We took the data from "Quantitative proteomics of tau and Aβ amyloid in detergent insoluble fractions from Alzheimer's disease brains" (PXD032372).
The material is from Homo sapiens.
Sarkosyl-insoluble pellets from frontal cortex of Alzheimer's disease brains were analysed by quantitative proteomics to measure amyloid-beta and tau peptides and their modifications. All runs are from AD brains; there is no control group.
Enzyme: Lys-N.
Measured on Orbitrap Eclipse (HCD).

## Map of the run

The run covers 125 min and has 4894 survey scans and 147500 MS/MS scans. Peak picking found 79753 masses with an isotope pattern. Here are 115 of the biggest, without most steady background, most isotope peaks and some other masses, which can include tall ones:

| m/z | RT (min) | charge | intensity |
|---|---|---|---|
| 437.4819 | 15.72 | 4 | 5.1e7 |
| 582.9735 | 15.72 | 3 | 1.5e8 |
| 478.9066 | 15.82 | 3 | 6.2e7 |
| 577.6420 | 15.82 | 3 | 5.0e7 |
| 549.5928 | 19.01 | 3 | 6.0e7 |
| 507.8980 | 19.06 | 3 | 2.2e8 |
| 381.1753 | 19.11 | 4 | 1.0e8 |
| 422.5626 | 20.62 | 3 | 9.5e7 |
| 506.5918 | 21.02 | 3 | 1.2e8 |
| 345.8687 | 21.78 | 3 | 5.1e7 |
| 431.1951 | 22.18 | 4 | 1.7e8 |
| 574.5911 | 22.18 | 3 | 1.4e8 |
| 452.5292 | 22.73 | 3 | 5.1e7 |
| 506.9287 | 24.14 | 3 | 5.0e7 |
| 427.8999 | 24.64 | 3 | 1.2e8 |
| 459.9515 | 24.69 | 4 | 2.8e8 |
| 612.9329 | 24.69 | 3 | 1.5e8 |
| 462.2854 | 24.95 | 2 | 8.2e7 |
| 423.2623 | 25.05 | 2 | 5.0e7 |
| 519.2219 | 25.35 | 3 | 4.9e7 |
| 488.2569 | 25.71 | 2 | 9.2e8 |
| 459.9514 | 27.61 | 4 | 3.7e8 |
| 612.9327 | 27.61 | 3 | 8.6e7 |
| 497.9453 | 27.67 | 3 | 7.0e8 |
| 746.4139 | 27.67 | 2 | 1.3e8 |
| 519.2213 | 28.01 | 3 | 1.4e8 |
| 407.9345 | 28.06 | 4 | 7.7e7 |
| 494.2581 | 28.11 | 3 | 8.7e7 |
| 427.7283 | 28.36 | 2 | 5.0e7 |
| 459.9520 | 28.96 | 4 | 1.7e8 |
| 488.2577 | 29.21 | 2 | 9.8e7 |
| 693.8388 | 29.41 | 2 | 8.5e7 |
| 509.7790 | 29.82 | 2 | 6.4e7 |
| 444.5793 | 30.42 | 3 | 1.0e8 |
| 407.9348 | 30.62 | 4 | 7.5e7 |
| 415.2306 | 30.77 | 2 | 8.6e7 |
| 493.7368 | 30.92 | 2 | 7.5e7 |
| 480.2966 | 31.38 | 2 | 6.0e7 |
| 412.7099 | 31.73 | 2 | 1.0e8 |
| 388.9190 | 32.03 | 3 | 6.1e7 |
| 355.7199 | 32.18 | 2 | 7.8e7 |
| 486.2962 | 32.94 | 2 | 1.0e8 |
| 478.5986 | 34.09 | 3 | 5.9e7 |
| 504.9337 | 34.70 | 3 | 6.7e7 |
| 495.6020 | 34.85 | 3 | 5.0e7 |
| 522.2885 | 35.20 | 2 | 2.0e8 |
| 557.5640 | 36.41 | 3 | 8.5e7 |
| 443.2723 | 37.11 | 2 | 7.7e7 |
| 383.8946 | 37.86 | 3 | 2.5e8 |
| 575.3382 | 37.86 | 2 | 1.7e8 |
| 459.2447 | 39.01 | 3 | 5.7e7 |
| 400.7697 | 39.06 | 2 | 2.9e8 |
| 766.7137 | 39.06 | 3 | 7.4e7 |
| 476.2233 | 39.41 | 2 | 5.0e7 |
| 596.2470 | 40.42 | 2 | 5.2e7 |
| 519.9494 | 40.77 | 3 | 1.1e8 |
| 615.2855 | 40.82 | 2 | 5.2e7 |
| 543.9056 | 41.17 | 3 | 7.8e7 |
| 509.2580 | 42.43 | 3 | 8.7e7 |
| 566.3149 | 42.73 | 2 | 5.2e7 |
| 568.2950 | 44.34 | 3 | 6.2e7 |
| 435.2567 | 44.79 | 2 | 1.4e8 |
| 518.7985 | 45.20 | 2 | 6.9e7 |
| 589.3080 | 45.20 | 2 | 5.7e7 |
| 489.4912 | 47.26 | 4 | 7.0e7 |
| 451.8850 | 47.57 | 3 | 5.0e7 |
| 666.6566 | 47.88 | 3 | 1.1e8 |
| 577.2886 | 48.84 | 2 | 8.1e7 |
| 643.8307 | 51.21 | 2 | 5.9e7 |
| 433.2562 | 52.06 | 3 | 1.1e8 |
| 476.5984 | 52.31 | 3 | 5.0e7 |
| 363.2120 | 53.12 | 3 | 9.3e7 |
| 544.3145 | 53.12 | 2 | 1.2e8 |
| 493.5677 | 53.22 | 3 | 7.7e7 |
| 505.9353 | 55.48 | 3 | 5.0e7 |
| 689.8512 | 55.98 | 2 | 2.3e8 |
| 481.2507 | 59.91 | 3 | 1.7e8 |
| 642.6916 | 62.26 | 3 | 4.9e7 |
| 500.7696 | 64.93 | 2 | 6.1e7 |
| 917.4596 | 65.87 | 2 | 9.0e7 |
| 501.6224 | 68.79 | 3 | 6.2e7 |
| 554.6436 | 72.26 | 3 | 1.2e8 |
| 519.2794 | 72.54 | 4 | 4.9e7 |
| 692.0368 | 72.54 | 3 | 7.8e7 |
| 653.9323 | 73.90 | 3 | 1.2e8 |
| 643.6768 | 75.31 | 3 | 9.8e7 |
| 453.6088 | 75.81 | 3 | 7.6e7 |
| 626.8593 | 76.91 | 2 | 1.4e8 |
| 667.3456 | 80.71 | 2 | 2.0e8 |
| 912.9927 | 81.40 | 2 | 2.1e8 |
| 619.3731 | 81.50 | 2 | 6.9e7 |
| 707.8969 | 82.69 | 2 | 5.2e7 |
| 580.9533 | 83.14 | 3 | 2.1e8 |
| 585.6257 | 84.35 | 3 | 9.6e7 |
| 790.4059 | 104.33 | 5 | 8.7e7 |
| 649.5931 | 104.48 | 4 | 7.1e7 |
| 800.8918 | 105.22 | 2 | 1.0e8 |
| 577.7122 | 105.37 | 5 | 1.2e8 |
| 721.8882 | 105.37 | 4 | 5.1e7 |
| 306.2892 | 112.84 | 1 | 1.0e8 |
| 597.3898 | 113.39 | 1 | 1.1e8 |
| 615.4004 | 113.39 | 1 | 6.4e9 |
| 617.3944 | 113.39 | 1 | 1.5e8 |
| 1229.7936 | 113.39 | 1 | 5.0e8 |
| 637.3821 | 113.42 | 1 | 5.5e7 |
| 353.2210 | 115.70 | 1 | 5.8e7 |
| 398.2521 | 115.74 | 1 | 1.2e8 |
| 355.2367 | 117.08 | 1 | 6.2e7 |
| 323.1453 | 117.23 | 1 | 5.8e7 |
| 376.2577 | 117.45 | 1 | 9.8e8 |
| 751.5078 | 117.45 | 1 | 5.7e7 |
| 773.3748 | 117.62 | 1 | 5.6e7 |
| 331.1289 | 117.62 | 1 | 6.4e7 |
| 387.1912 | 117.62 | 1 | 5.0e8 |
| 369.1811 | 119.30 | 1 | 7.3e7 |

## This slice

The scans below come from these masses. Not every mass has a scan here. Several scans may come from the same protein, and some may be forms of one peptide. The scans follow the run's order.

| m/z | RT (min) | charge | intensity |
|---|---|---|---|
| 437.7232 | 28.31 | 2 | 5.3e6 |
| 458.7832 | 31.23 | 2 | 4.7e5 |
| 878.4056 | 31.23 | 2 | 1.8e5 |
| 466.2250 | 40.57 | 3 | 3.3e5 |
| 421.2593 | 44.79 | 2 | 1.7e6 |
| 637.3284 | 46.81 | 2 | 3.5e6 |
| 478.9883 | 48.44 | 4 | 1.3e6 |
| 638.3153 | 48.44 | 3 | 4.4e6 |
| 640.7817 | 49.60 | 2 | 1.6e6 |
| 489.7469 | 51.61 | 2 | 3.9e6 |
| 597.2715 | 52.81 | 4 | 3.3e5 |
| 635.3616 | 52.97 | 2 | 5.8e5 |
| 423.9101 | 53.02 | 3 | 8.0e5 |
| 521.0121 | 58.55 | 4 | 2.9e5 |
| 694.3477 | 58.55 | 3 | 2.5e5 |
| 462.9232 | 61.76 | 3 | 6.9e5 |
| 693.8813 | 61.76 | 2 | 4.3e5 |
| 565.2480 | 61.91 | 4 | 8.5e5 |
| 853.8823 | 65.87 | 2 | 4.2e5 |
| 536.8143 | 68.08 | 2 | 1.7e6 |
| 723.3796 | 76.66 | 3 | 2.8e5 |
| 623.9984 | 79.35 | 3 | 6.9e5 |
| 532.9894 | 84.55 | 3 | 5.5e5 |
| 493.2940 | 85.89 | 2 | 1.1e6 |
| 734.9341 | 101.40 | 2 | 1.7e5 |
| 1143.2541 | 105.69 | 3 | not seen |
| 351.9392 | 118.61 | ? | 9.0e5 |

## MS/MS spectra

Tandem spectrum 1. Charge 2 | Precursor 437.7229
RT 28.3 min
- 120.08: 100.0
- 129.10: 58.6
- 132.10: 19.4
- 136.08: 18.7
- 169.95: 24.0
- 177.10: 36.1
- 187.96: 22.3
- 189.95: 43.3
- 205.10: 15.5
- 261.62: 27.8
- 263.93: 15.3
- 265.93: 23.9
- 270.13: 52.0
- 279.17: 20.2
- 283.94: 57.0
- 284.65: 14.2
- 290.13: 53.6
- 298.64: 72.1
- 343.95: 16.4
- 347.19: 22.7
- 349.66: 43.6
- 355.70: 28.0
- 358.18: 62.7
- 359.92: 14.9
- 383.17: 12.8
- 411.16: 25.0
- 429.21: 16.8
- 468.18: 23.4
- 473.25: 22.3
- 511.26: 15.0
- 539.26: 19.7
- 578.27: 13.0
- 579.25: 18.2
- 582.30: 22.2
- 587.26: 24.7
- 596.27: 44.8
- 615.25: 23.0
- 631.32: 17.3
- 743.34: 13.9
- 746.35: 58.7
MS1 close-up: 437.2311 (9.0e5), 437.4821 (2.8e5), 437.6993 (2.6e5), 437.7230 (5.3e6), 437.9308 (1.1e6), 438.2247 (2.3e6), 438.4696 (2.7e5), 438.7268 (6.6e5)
Top hit: KDSAHGFL
ID confidence: 0.99
Alternative assignments: nothing close
From: Serotransferrin (TF, P02787)
Peak identities:
mz,ion
120.08,immonium F
132.10,y_1
177.10,int GF-28
205.10,int GF
261.62,b_5-17^2
270.13,b_5^2
279.17,y_2
290.13,b_6-17^2
298.64,b_6^2
411.16,int DSAH
429.21,prec-17^2
473.25,y_4
511.26,a_5
539.26,b_5
578.27,b_6-18
579.25,b_6-17
596.27,b_6
631.32,y_6
743.34,b_7
746.35,y_7

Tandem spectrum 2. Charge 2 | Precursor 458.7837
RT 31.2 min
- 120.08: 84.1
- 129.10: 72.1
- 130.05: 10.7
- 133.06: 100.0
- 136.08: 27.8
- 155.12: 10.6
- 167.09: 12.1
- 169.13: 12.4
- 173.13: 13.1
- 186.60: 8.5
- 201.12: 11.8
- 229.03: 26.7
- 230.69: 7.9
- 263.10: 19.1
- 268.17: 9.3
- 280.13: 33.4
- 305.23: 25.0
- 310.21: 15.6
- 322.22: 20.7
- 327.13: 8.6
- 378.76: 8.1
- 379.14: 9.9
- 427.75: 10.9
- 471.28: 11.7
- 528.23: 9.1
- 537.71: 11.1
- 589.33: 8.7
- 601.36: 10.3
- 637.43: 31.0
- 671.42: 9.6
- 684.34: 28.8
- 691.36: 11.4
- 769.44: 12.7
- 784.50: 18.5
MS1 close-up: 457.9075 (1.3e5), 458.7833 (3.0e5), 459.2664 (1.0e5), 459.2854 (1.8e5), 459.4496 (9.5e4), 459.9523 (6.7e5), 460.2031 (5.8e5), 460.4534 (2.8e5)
Top hit: KKAPVLFN
ID confidence: 0.90
Alternative assignments: nothing close
From: NAD(P) transhydrogenase, mitochondrial (NNT, Q13423)
Peak identities:
mz,ion
120.08,immonium F
133.06,y_1
263.10,y_2-17
280.13,y_2
310.21,b_6-18^2
589.33,y_5
637.43,b_6
784.50,b_7

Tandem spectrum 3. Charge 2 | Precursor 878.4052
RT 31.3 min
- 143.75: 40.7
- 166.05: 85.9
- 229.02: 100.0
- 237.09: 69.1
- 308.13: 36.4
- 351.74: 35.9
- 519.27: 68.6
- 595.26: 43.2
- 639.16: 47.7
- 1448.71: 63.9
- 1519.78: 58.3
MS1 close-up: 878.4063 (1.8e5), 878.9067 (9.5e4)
Top hit: RQAYTGNNSSQIQAAM[Oxidation]
ID confidence: 0.90
Alternative assignments: nothing close
From: Mitochondrial import receptor subunit TOM70 (TOMM70, O94826)
Peak identities:
mz,ion
166.05,y_1
237.09,y_2
308.13,y_3
519.27,b_4
595.26,b_11-18^2
1448.71,b_13

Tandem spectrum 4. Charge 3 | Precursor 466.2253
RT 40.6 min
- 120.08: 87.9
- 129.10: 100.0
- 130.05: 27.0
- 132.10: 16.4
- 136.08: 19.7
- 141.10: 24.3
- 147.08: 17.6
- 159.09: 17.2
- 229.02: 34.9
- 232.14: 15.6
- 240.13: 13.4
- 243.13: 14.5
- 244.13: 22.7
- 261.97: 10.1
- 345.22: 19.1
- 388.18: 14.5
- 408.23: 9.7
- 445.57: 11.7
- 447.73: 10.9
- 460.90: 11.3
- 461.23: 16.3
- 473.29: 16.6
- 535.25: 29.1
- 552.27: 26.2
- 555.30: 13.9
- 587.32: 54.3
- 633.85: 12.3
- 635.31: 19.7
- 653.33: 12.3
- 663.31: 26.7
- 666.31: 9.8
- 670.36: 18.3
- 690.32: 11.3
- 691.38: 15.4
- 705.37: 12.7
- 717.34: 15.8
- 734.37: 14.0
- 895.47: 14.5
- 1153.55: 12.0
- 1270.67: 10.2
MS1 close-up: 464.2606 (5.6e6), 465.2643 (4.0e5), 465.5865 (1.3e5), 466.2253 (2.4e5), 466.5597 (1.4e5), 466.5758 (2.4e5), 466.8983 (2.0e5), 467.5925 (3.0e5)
Top hit: KDSGFQM[Oxidation]NQLRG
ID confidence: 0.99
Alternative assignments: nothing close
From: Serotransferrin (TF, P02787)
Peak identities:
mz,ion
120.08,immonium F
232.14,y_2
244.13,b_2
345.22,y_3
388.18,b_4
473.29,y_4
535.25,b_5
587.32,y_5
635.31,a_6
663.31,b_6
670.36,y_6-64
717.34,y_6-17
734.37,y_6
1153.55,y_10

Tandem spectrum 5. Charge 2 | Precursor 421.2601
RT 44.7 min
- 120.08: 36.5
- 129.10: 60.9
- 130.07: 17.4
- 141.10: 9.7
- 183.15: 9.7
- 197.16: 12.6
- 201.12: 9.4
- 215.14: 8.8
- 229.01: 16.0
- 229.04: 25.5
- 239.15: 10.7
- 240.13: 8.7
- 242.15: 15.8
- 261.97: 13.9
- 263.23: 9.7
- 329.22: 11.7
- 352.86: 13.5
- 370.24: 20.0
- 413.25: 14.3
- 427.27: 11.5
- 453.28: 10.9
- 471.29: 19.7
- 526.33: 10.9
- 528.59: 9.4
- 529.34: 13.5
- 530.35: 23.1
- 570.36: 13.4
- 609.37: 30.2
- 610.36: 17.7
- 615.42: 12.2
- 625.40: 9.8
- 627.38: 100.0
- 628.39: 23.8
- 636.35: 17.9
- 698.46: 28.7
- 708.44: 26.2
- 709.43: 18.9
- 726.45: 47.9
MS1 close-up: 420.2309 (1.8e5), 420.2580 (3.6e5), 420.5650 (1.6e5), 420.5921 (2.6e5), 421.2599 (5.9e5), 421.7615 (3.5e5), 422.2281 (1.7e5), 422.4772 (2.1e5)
Top hit: KQLTVGVP
ID confidence: 0.99
Alternative assignments: nothing close
From: NAD(P) transhydrogenase, mitochondrial (NNT, Q13423)
Peak identities:
mz,ion
201.12,int TV
215.14,y_2
239.15,b_2-18
240.13,b_2-17
242.15,int QL
370.24,b_3
453.28,b_4-18
471.29,b_4
570.36,b_5
609.37,b_6-18
610.36,b_6-17
627.38,b_6
698.46,a_7
708.44,b_7-18
709.43,b_7-17
726.45,b_7

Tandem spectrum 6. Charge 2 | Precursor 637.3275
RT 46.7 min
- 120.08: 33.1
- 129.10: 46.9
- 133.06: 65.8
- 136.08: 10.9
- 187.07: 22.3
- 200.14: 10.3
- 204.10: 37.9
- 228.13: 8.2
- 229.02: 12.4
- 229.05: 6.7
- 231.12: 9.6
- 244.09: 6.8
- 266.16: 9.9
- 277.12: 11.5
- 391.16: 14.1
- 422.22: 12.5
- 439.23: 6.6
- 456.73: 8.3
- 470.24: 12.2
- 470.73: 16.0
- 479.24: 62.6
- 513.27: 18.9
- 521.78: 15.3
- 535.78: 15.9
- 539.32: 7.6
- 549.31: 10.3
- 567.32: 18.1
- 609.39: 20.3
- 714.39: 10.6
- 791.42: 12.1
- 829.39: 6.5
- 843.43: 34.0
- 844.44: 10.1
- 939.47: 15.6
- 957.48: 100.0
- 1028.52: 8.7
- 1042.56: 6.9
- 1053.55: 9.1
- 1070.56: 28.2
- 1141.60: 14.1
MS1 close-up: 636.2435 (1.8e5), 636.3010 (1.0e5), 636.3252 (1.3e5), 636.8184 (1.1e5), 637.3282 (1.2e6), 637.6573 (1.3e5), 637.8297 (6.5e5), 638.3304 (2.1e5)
Top hit: KHSTIFENLAN
ID confidence: 0.99
Alternative assignments: nothing close
From: Serotransferrin (TF, P02787)
Peak identities:
mz,ion
120.08,immonium F
133.06,y_1
187.07,y_2-17
200.14,int NL-28
204.10,y_2
228.13,int NL
244.09,int EN
266.16,b_2
277.12,int FE
391.16,int FEN
422.22,b_7^2
439.23,int HSTI
470.24,b_8-18^2
470.73,b_8-17^2
479.24,b_8^2
535.78,b_9^2
549.31,b_5-18
567.32,b_5
714.39,b_6
843.43,b_7
939.47,b_8-18
957.48,b_8
1042.56,a_9
1070.56,b_9
1141.60,b_10

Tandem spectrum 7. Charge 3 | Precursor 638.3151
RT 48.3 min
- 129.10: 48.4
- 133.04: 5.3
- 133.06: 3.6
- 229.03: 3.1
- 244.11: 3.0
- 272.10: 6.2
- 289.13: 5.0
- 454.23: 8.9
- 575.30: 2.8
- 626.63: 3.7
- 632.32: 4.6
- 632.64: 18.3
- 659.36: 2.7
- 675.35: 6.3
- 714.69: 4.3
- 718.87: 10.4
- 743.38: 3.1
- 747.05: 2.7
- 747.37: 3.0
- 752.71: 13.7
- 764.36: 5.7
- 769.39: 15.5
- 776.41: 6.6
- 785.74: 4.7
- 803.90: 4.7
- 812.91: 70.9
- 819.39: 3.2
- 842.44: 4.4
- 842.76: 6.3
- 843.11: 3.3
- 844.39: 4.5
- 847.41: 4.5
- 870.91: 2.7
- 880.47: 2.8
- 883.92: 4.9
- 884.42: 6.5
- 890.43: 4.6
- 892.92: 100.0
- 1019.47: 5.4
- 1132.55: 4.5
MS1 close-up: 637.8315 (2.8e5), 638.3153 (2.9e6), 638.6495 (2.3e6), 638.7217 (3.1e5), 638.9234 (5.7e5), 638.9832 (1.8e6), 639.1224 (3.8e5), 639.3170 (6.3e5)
Top hit: KC[Carbamidomethyl]STSSLLEAC[Carbamidomethyl]TFRRP
ID confidence: 0.90
Alternative assignments: nothing close
From: Serotransferrin (TF, P02787)
Peak identities:
mz,ion
133.04,immonium C(cam)
272.10,b_2-17
289.13,b_2
454.23,y_7^2
575.30,y_9^2
632.64,prec-17^3
659.36,y_5-17
675.35,y_11^2
718.87,y_12^2
764.36,b_7
769.39,y_13^2
803.90,y_14-18^2
812.91,y_14^2
819.39,y_6-17
883.92,y_15-18^2
884.42,y_15-17^2
890.43,y_7-17
892.92,y_15^2
1019.47,y_8-17
1132.55,y_9-17

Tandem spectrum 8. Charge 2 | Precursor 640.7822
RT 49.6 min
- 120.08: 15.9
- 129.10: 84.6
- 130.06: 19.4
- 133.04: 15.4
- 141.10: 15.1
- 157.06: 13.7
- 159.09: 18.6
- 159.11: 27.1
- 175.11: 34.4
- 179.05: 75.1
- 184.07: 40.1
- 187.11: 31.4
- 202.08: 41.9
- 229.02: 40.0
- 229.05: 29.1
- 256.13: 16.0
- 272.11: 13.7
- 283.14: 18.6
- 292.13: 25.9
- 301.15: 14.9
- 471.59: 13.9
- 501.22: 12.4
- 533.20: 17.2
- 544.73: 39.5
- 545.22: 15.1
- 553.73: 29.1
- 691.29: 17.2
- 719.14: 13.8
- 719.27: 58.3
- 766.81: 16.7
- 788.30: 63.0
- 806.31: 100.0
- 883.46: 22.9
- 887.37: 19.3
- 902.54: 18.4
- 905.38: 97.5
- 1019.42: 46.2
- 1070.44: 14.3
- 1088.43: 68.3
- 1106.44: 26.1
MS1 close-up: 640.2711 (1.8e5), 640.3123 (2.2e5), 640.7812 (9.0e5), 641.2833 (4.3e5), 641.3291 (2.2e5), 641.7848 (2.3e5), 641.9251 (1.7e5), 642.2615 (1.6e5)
Top hit: KC[Carbamidomethyl]DEWSVNSVG
ID confidence: 0.99
Alternative assignments: nothing close
From: Serotransferrin (TF, P02787)
Peak identities:
mz,ion
133.04,immonium C(cam)
159.09,immonium W
159.11,int SV-28
175.11,y_2
184.07,int NS-18
187.11,int SV
202.08,int NS
272.11,b_2-17
283.14,int SVN-18
301.15,int SVN
501.22,b_8-18^2
533.20,b_4
544.73,b_9-18^2
545.22,b_9-17^2
553.73,b_9^2
719.27,b_5
788.30,b_6-18
806.31,b_6
887.37,b_7-18
905.38,b_7
1019.42,b_8
1088.43,b_9-18
1106.44,b_9

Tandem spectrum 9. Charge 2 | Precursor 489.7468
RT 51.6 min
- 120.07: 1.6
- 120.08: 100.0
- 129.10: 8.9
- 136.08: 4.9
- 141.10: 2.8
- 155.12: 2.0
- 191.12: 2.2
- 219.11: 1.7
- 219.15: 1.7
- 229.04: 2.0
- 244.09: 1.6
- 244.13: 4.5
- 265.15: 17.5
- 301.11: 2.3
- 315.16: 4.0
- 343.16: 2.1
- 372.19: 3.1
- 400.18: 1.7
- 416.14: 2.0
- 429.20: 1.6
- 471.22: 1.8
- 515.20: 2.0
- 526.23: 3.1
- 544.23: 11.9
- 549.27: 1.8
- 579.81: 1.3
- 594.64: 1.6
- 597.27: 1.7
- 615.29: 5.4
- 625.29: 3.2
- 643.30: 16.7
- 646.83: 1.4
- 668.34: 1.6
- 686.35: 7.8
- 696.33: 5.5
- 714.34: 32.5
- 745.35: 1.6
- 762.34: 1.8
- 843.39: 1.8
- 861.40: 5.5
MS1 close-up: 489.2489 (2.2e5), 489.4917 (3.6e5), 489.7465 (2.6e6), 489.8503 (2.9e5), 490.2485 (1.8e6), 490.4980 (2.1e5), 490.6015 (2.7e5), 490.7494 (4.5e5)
Top hit: KDGAGDVAFV
ID confidence: 0.99
Alternative assignments: nothing close
From: Serotransferrin (TF, P02787)
Peak identities:
mz,ion
120.08,immonium F
191.12,int AF-28
219.11,int AF
244.09,int DGA
244.13,b_2
265.15,y_2
301.11,int DGAG
343.16,int AGDV
372.19,b_4
429.20,b_5
526.23,b_6-18
544.23,b_6
625.29,b_7-18
643.30,b_7
686.35,a_8
696.33,b_8-18
714.34,b_8
843.39,b_9-18
861.40,b_9

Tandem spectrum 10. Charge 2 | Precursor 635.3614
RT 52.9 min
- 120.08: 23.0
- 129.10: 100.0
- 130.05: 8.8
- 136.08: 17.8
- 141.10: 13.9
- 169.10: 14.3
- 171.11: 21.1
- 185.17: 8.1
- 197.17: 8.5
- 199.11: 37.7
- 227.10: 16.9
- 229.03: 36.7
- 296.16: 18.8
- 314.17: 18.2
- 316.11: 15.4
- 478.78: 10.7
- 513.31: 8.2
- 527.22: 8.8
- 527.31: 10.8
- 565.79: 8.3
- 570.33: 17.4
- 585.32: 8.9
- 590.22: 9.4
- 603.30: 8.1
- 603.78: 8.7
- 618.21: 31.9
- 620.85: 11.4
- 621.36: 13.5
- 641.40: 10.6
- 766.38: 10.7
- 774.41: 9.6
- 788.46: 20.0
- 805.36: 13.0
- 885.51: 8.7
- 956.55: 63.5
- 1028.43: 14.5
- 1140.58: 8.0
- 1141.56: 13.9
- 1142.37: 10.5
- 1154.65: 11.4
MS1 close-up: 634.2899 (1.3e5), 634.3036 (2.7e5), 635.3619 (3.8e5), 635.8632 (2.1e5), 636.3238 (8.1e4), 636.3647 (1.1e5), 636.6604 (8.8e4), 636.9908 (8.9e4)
Top hit: KDGKVIFPAPTP
ID confidence: 0.99
Alternative assignments: nothing close
From: NAD(P) transhydrogenase, mitochondrial (NNT, Q13423)
Peak identities:
mz,ion
120.08,immonium F
199.11,y_2-18
227.10,b_2-17
296.16,y_3-18
314.17,y_3
478.78,b_9^2
527.31,b_10^2
641.40,b_6
788.46,b_7
885.51,b_8
956.55,b_9
1154.65,b_11

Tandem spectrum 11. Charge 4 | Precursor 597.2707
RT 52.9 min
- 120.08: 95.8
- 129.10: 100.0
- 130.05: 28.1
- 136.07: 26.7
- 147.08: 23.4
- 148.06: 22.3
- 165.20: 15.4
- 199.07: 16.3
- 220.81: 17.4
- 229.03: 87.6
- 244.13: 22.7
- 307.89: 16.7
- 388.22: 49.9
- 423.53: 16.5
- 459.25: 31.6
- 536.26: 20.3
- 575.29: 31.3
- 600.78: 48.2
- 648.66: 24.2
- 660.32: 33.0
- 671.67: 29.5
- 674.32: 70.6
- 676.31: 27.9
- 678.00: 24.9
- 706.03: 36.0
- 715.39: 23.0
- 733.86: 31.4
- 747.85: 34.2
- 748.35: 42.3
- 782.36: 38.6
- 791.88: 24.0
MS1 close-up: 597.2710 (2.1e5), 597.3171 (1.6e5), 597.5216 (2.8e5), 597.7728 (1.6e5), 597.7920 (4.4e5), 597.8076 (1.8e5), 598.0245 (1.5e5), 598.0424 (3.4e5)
Top hit: KINHC[Carbamidomethyl]RFDEFFSEGC[Carbamidomethyl]APGSK
ID confidence: 0.90
Alternative assignments: nothing close
From: Serotransferrin (TF, P02787)
Peak identities:
mz,ion
120.08,immonium F
129.10,y_1-18
388.22,y_4
459.25,y_5
536.26,b_8^2
600.78,b_9^2
674.32,b_10^2
676.31,y_7
747.85,b_11^2
748.35,b_11^2 iso1
782.36,b_12-18^2

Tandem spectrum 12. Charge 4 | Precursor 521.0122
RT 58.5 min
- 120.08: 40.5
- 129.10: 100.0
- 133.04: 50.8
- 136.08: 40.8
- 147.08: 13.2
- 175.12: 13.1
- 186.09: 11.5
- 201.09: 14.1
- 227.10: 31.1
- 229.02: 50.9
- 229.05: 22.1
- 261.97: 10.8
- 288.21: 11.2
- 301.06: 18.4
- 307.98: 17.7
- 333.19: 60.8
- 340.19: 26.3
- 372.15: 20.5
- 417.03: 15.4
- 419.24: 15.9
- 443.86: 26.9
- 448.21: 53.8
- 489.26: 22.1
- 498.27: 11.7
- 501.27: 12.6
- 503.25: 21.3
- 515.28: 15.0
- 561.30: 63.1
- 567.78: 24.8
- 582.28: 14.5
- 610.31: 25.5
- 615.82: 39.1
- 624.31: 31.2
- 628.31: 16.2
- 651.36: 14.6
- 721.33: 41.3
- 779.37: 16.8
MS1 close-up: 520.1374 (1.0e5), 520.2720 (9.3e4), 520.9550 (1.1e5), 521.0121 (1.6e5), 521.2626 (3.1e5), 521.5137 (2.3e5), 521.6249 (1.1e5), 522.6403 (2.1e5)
Top hit: KNLNEKDYELLC[Carbamidomethyl]LDGTR
ID confidence: 0.99
Alternative assignments: nothing close
From: Serotransferrin (TF, P02787)
Peak identities:
mz,ion
133.04,immonium C(cam)
136.08,immonium Y
175.12,y_1
333.19,y_3
448.21,y_4
503.25,b_8^2
561.30,y_5
567.78,b_9^2
582.28,b_5-17
624.31,b_10^2
721.33,y_6

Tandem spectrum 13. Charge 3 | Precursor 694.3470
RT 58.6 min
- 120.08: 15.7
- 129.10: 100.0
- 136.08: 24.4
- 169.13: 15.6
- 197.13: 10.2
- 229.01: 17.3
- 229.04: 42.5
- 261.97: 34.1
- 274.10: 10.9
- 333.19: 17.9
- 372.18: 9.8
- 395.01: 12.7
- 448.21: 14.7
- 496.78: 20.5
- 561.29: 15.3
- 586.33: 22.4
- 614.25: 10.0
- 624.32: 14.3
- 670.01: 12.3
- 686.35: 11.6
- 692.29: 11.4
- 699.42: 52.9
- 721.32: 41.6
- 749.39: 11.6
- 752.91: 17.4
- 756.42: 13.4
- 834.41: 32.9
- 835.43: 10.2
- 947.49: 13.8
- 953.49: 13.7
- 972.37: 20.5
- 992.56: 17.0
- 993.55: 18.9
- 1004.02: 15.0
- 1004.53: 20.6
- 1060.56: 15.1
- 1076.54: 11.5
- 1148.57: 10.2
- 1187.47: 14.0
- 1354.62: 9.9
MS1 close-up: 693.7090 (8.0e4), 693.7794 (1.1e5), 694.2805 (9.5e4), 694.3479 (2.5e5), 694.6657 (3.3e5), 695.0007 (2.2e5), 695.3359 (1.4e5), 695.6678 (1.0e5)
The same neutral mass as scan 12, in a different charge state and at about the same time. Shared peaks include that scan's b_10^2, y_3, y_4, y_5 and y_6.
Top hit: KNLNEKDYELLC[Carbamidomethyl]LDGTR
ID confidence: 0.99
Alternative assignments: nothing close
From: Serotransferrin (TF, P02787)
Peak identities:
mz,ion
136.08,immonium Y
274.10,int DGT
333.19,y_3
448.21,y_4
561.29,y_5
624.32,b_10^2
721.32,y_6
834.41,y_7
947.49,y_8
1076.54,y_9
1354.62,y_11

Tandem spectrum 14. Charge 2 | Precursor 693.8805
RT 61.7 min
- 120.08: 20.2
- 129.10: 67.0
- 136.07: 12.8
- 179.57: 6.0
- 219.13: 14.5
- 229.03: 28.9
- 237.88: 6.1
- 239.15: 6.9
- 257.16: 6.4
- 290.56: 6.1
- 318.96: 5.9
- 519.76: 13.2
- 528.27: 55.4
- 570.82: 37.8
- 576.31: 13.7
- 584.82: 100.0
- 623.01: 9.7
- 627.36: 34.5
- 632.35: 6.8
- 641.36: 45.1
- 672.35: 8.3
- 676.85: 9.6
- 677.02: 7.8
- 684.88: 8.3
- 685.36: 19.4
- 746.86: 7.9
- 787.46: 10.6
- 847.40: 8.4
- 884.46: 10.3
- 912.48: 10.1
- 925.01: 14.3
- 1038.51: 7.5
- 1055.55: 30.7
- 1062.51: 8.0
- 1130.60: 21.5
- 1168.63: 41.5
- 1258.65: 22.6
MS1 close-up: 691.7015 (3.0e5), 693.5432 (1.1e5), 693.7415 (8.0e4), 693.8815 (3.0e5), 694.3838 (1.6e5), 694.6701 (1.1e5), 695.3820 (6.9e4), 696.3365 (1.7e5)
Top hit: KQDLDRGLELIS
ID confidence: 0.99
Alternative assignments: nothing close
From: Mitochondrial import receptor subunit TOM70 (TOMM70, O94826)
Peak identities:
mz,ion
219.13,y_2
239.15,b_2-18
257.16,b_2
519.76,b_9-17^2
528.27,b_9^2
576.31,b_10-17^2
584.82,b_10^2
632.35,b_11-18^2
641.36,b_11^2
684.88,prec-18^2
685.36,prec-17^2
787.46,y_7
1038.51,b_9-17
1055.55,b_9
1130.60,y_10
1168.63,b_10
1258.65,y_11

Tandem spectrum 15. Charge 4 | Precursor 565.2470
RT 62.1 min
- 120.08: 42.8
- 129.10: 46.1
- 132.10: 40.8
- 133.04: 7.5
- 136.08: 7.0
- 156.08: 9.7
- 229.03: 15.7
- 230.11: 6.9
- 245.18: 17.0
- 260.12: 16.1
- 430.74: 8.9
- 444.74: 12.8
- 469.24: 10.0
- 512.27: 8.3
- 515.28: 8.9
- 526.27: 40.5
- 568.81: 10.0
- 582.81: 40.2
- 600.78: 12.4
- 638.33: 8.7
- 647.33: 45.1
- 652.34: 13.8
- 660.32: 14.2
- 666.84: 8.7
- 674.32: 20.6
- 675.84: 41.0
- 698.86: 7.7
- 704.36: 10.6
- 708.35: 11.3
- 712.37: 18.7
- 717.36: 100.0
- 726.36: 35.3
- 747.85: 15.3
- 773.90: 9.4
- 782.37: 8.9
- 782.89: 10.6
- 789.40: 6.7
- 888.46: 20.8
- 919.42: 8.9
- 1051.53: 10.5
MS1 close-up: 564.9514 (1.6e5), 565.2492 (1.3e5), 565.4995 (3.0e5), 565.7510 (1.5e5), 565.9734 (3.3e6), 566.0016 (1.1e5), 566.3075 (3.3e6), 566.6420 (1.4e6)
Relative to scan 11, this peptide measures about 128.09 Da lighter. Recurring here: scan 11's b_9^2, b_10^2 and b_11^2. Moved by the same mass: that scan's y_4 to 260.12 (y_3 here).
Top hit: KINHC[Carbamidomethyl]RFDEFFSEGC[Carbamidomethyl]APGS
ID confidence: 0.60
Alternative assignments: nothing close
From: Serotransferrin (TF, P02787), if the peptide is right
Peak identities:
mz,ion
120.08,immonium F
133.04,immonium C(cam)
260.12,y_3
600.78,b_9^2
674.32,b_10^2
747.85,b_11^2
782.37,b_12-18^2

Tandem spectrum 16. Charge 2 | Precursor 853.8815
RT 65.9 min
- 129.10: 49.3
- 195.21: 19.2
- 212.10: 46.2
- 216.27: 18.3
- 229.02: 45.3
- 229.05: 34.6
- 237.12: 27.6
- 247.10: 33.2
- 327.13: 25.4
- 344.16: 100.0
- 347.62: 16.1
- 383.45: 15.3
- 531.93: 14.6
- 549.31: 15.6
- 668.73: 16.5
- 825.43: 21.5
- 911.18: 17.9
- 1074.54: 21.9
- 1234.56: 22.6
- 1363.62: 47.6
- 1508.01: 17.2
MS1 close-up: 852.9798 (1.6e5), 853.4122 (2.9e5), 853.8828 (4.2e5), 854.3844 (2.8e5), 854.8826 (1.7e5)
Top hit: KLC[Carbamidomethyl]MGSGLNLC[Carbamidomethyl]EPNN
ID confidence: 0.90
Alternative assignments: nothing close
From: Serotransferrin (TF, P02787)
Peak identities:
mz,ion
212.10,int PN
247.10,y_2
327.13,y_3-17
344.16,y_3
1074.54,b_10
1234.56,b_11
1363.62,b_12

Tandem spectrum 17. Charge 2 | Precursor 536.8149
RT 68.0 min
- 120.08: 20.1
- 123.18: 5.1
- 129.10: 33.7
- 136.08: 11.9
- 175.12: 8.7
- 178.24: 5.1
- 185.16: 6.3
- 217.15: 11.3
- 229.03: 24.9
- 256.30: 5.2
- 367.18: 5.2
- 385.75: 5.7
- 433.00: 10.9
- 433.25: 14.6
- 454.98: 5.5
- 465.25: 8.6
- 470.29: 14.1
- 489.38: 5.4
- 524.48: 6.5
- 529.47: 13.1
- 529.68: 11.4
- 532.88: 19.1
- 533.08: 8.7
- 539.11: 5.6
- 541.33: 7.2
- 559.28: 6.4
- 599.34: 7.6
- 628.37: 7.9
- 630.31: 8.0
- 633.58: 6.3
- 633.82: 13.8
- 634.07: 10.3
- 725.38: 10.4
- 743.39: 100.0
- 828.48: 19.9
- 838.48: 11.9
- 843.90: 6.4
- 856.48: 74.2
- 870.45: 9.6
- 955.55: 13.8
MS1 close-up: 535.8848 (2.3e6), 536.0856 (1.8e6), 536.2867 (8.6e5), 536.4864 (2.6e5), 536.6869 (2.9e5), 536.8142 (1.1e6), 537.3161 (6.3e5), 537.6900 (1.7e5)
Top hit: KEVLASDLVV
ID confidence: 0.99
Alternative assignments: nothing close
From: NAD(P) transhydrogenase, mitochondrial (NNT, Q13423)
Peak identities:
mz,ion
217.15,y_2
470.29,b_4
541.33,b_5
628.37,b_6
725.38,b_7-18
743.39,b_7
828.48,a_8
838.48,b_8-18
856.48,b_8
955.55,b_9

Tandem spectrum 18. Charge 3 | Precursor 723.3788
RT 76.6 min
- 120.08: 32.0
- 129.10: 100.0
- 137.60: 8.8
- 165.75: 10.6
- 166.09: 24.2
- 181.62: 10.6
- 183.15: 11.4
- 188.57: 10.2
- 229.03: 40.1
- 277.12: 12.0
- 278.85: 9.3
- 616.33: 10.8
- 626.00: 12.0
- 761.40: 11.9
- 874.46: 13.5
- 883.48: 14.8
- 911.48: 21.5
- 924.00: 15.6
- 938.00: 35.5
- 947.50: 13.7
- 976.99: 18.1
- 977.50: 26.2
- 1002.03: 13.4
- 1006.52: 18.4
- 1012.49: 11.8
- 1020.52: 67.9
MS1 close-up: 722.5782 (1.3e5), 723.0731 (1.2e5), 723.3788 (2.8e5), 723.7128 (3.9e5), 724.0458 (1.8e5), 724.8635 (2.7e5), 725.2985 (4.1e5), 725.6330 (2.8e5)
Top hit: KSMGAIVRGFDTRAAALEQF
ID confidence: 0.90
Alternative assignments: nothing close
From: NAD(P) transhydrogenase, mitochondrial (NNT, Q13423)
Peak identities:
mz,ion
120.08,immonium F
166.09,y_1
277.12,y_2-17
874.46,y_16-17^2
883.48,b_9-17
911.48,y_17^2
938.00,b_18^2
976.99,y_18^2
977.50,y_18^2 iso1
1002.03,b_19^2
1006.52,y_9
1020.52,y_19^2

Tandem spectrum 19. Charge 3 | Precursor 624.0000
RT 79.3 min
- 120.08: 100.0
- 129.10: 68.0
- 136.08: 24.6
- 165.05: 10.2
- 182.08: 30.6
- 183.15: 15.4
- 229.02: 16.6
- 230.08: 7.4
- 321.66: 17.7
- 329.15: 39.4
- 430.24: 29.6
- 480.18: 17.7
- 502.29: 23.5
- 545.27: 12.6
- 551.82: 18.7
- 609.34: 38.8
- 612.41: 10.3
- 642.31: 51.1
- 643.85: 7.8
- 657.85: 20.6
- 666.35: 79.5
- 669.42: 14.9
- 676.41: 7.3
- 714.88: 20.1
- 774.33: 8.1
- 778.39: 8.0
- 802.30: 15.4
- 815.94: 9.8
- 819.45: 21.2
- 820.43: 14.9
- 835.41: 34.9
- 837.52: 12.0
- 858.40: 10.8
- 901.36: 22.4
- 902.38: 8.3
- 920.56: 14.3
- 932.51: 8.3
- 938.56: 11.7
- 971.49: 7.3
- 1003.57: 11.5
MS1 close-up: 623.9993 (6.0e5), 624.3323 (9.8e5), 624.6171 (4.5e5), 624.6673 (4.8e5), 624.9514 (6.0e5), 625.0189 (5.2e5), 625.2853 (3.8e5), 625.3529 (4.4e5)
Top hit: KRSLGVGYAAVDNPIFY
ID confidence: 0.99
Alternative assignments: nothing close
From: NAD(P) transhydrogenase, mitochondrial (NNT, Q13423)
Peak identities:
mz,ion
120.08,immonium F
136.08,immonium Y
182.08,y_1
230.08,int DN
329.15,y_2
502.29,b_10^2
551.82,b_11^2
609.34,b_12^2
657.85,b_13-17^2
666.35,b_13^2
714.88,b_14^2
932.51,b_9
1003.57,b_10

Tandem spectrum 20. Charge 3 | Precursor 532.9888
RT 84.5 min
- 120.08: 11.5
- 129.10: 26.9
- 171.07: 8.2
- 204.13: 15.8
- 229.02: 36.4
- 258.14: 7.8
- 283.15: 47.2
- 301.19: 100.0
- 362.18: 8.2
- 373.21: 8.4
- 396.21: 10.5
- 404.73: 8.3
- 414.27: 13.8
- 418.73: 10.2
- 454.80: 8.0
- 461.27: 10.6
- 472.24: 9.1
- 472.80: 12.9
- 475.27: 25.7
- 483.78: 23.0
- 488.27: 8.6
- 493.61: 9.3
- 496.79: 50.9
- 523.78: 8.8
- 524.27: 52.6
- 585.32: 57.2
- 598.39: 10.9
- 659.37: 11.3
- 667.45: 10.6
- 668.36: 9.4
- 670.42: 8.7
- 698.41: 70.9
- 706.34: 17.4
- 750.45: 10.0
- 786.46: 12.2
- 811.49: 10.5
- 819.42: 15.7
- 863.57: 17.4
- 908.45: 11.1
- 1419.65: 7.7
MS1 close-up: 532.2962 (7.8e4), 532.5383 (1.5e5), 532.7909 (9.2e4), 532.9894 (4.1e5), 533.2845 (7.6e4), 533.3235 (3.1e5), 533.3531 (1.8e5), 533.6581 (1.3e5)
Top hit: KEVDILISTALIPGK
ID confidence: 0.99
Alternative assignments: nothing close
From: NAD(P) transhydrogenase, mitochondrial (NNT, Q13423)
Peak identities:
mz,ion
129.10,y_1-18
204.13,y_2
258.14,b_2
301.19,y_3
373.21,int ISTA
414.27,y_4
472.24,b_4
585.32,b_5
598.39,y_6
698.41,b_6
786.46,y_8
811.49,b_7

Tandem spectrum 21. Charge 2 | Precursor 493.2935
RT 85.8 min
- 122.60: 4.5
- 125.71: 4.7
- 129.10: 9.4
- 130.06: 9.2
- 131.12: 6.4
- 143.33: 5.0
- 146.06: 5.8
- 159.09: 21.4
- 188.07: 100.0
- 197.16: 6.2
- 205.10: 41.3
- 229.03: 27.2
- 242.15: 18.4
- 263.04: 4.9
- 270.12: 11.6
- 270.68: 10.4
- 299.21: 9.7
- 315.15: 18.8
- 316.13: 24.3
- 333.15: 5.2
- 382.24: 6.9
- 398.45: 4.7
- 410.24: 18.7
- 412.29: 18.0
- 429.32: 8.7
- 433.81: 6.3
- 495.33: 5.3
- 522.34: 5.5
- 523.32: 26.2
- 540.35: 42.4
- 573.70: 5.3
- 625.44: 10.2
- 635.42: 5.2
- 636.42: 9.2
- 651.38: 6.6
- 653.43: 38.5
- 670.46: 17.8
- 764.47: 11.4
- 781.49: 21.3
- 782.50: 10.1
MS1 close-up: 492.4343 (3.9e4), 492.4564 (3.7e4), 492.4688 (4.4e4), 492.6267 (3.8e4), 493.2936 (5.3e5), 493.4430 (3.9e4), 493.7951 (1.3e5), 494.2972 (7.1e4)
Top hit: KGLLQLQW
ID confidence: 0.99
Alternative assignments: nothing close
From: Mitochondrial import receptor subunit TOM70 (TOMM70, O94826)
Peak identities:
mz,ion
159.09,immonium W
205.10,y_1
242.15,int LQ
270.68,b_5^2
299.21,b_3
315.15,y_2-18
316.13,y_2-17
333.15,y_2
382.24,b_7-18^2
412.29,b_4
522.34,b_5-18
523.32,b_5-17
540.35,b_5
625.44,a_6
635.42,b_6-18
636.42,b_6-17
653.43,b_6
764.47,b_7-17
781.49,b_7

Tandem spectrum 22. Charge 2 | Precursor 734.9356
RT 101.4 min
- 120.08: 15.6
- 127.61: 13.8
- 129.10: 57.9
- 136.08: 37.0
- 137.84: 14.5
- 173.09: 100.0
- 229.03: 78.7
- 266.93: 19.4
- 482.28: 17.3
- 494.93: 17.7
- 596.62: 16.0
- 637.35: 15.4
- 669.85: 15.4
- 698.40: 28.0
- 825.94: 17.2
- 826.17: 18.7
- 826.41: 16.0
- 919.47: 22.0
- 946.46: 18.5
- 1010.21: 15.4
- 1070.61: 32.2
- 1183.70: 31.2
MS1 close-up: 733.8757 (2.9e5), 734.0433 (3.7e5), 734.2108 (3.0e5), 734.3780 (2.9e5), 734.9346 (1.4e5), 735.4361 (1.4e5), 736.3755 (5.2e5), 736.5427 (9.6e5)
Top hit: KEVDILISTALIPG
ID confidence: 0.90
Alternative assignments: nothing close
From: NAD(P) transhydrogenase, mitochondrial (NNT, Q13423)
Peak identities:
mz,ion
173.09,y_2
698.40,b_6
1070.61,b_10
1183.70,b_11

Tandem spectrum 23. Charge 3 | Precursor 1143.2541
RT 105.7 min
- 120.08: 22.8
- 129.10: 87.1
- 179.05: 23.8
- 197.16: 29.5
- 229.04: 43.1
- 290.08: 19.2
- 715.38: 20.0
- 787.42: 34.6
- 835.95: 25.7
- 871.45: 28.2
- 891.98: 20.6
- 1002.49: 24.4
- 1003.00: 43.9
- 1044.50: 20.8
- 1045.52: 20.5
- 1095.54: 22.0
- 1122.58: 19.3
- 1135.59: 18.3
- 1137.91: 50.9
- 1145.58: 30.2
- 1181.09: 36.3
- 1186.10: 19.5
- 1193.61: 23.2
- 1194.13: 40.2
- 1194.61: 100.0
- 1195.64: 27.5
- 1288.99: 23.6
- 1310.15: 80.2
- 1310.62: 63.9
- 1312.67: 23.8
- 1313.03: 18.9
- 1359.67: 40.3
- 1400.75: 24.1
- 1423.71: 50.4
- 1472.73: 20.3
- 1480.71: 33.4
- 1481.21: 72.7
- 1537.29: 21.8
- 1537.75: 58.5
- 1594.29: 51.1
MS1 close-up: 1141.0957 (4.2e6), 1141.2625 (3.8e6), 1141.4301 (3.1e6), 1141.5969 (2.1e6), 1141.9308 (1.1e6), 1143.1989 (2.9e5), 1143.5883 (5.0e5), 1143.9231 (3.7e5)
Top hit: KILLDQVEEAVADFDEC[Carbamidomethyl]IRLRPESALAQAQ
ID confidence: 0.60
Alternative assignments: nothing close
From: Mitochondrial import receptor subunit TOM70 (TOMM70, O94826), if the peptide is right
Peak identities:
mz,ion
120.08,immonium F
871.45,y_15^2
1002.49,y_17^2
1003.00,y_17^2 iso1
1095.54,y_19^2
1480.71,y_26^2
1481.21,y_26^2 iso1

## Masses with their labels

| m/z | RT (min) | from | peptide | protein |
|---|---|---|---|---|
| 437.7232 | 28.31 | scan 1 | KDSAHGFL | TF |
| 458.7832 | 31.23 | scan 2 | KKAPVLFN | NNT |
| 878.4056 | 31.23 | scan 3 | RQAYTGNNSSQIQAAM[Oxidation] | TOMM70 |
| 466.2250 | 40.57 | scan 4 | KDSGFQM[Oxidation]NQLRG | TF |
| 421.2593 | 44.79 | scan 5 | KQLTVGVP | NNT |
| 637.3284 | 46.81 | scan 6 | KHSTIFENLAN | TF |
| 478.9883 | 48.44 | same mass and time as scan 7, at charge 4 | KC[Carbamidomethyl]STSSLLEAC[Carbamidomethyl]TFRRP | TF |
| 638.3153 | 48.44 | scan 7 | KC[Carbamidomethyl]STSSLLEAC[Carbamidomethyl]TFRRP | TF |
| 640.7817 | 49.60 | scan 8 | KC[Carbamidomethyl]DEWSVNSVG | TF |
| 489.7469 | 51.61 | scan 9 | KDGAGDVAFV | TF |
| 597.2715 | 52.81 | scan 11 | KINHC[Carbamidomethyl]RFDEFFSEGC[Carbamidomethyl]APGSK | TF |
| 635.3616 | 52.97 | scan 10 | KDGKVIFPAPTP | NNT |
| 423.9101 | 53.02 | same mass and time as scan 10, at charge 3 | KDGKVIFPAPTP | NNT |
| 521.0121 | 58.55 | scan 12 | KNLNEKDYELLC[Carbamidomethyl]LDGTR | TF |
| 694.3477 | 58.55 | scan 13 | KNLNEKDYELLC[Carbamidomethyl]LDGTR | TF |
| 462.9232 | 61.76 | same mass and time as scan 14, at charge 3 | KQDLDRGLELIS | TOMM70 |
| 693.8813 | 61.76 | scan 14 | KQDLDRGLELIS | TOMM70 |
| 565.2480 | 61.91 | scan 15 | KINHC[Carbamidomethyl]RFDEFFSEGC[Carbamidomethyl]APGS (uncertain) | TF, if the peptide is right |
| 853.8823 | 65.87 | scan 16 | KLC[Carbamidomethyl]MGSGLNLC[Carbamidomethyl]EPNN | TF |
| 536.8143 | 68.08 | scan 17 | KEVLASDLVV | NNT |
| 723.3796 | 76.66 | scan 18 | KSMGAIVRGFDTRAAALEQF | NNT |
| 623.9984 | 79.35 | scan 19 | KRSLGVGYAAVDNPIFY | NNT |
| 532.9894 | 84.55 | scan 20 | KEVDILISTALIPGK | NNT |
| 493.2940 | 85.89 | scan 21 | KGLLQLQW | TOMM70 |
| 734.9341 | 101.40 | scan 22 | KEVDILISTALIPG | NNT |
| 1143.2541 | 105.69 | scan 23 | KILLDQVEEAVADFDEC[Carbamidomethyl]IRLRPESALAQAQ (uncertain) | TOMM70, if the peptide is right |
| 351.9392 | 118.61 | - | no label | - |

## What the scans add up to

- Scans 1, 4, 6, 7, 8, 9, 11, 12, 13 and 16: 9 peptides of Serotransferrin (TF, P02787). These scans cover residues 122-133, 215-235, 315-322, 373-383, 489-508, 515-529, 571-587 and 683-698 of its 698 residues. Scan 15 may belong here too.
- Scans 2, 5, 10, 17, 18, 19, 20 and 22: 8 peptides of NAD(P) transhydrogenase, mitochondrial (NNT, Q13423). These scans cover residues 55-62, 117-126, 247-266, 309-330, 430-441 and 1042-1058 of its 1086 residues.
- Scans 3, 14 and 21: 3 peptides of Mitochondrial import receptor subunit TOM70 (TOMM70, O94826). These scans cover residues 447-462 and 516-535 of its 608 residues. Scan 23 may belong here too.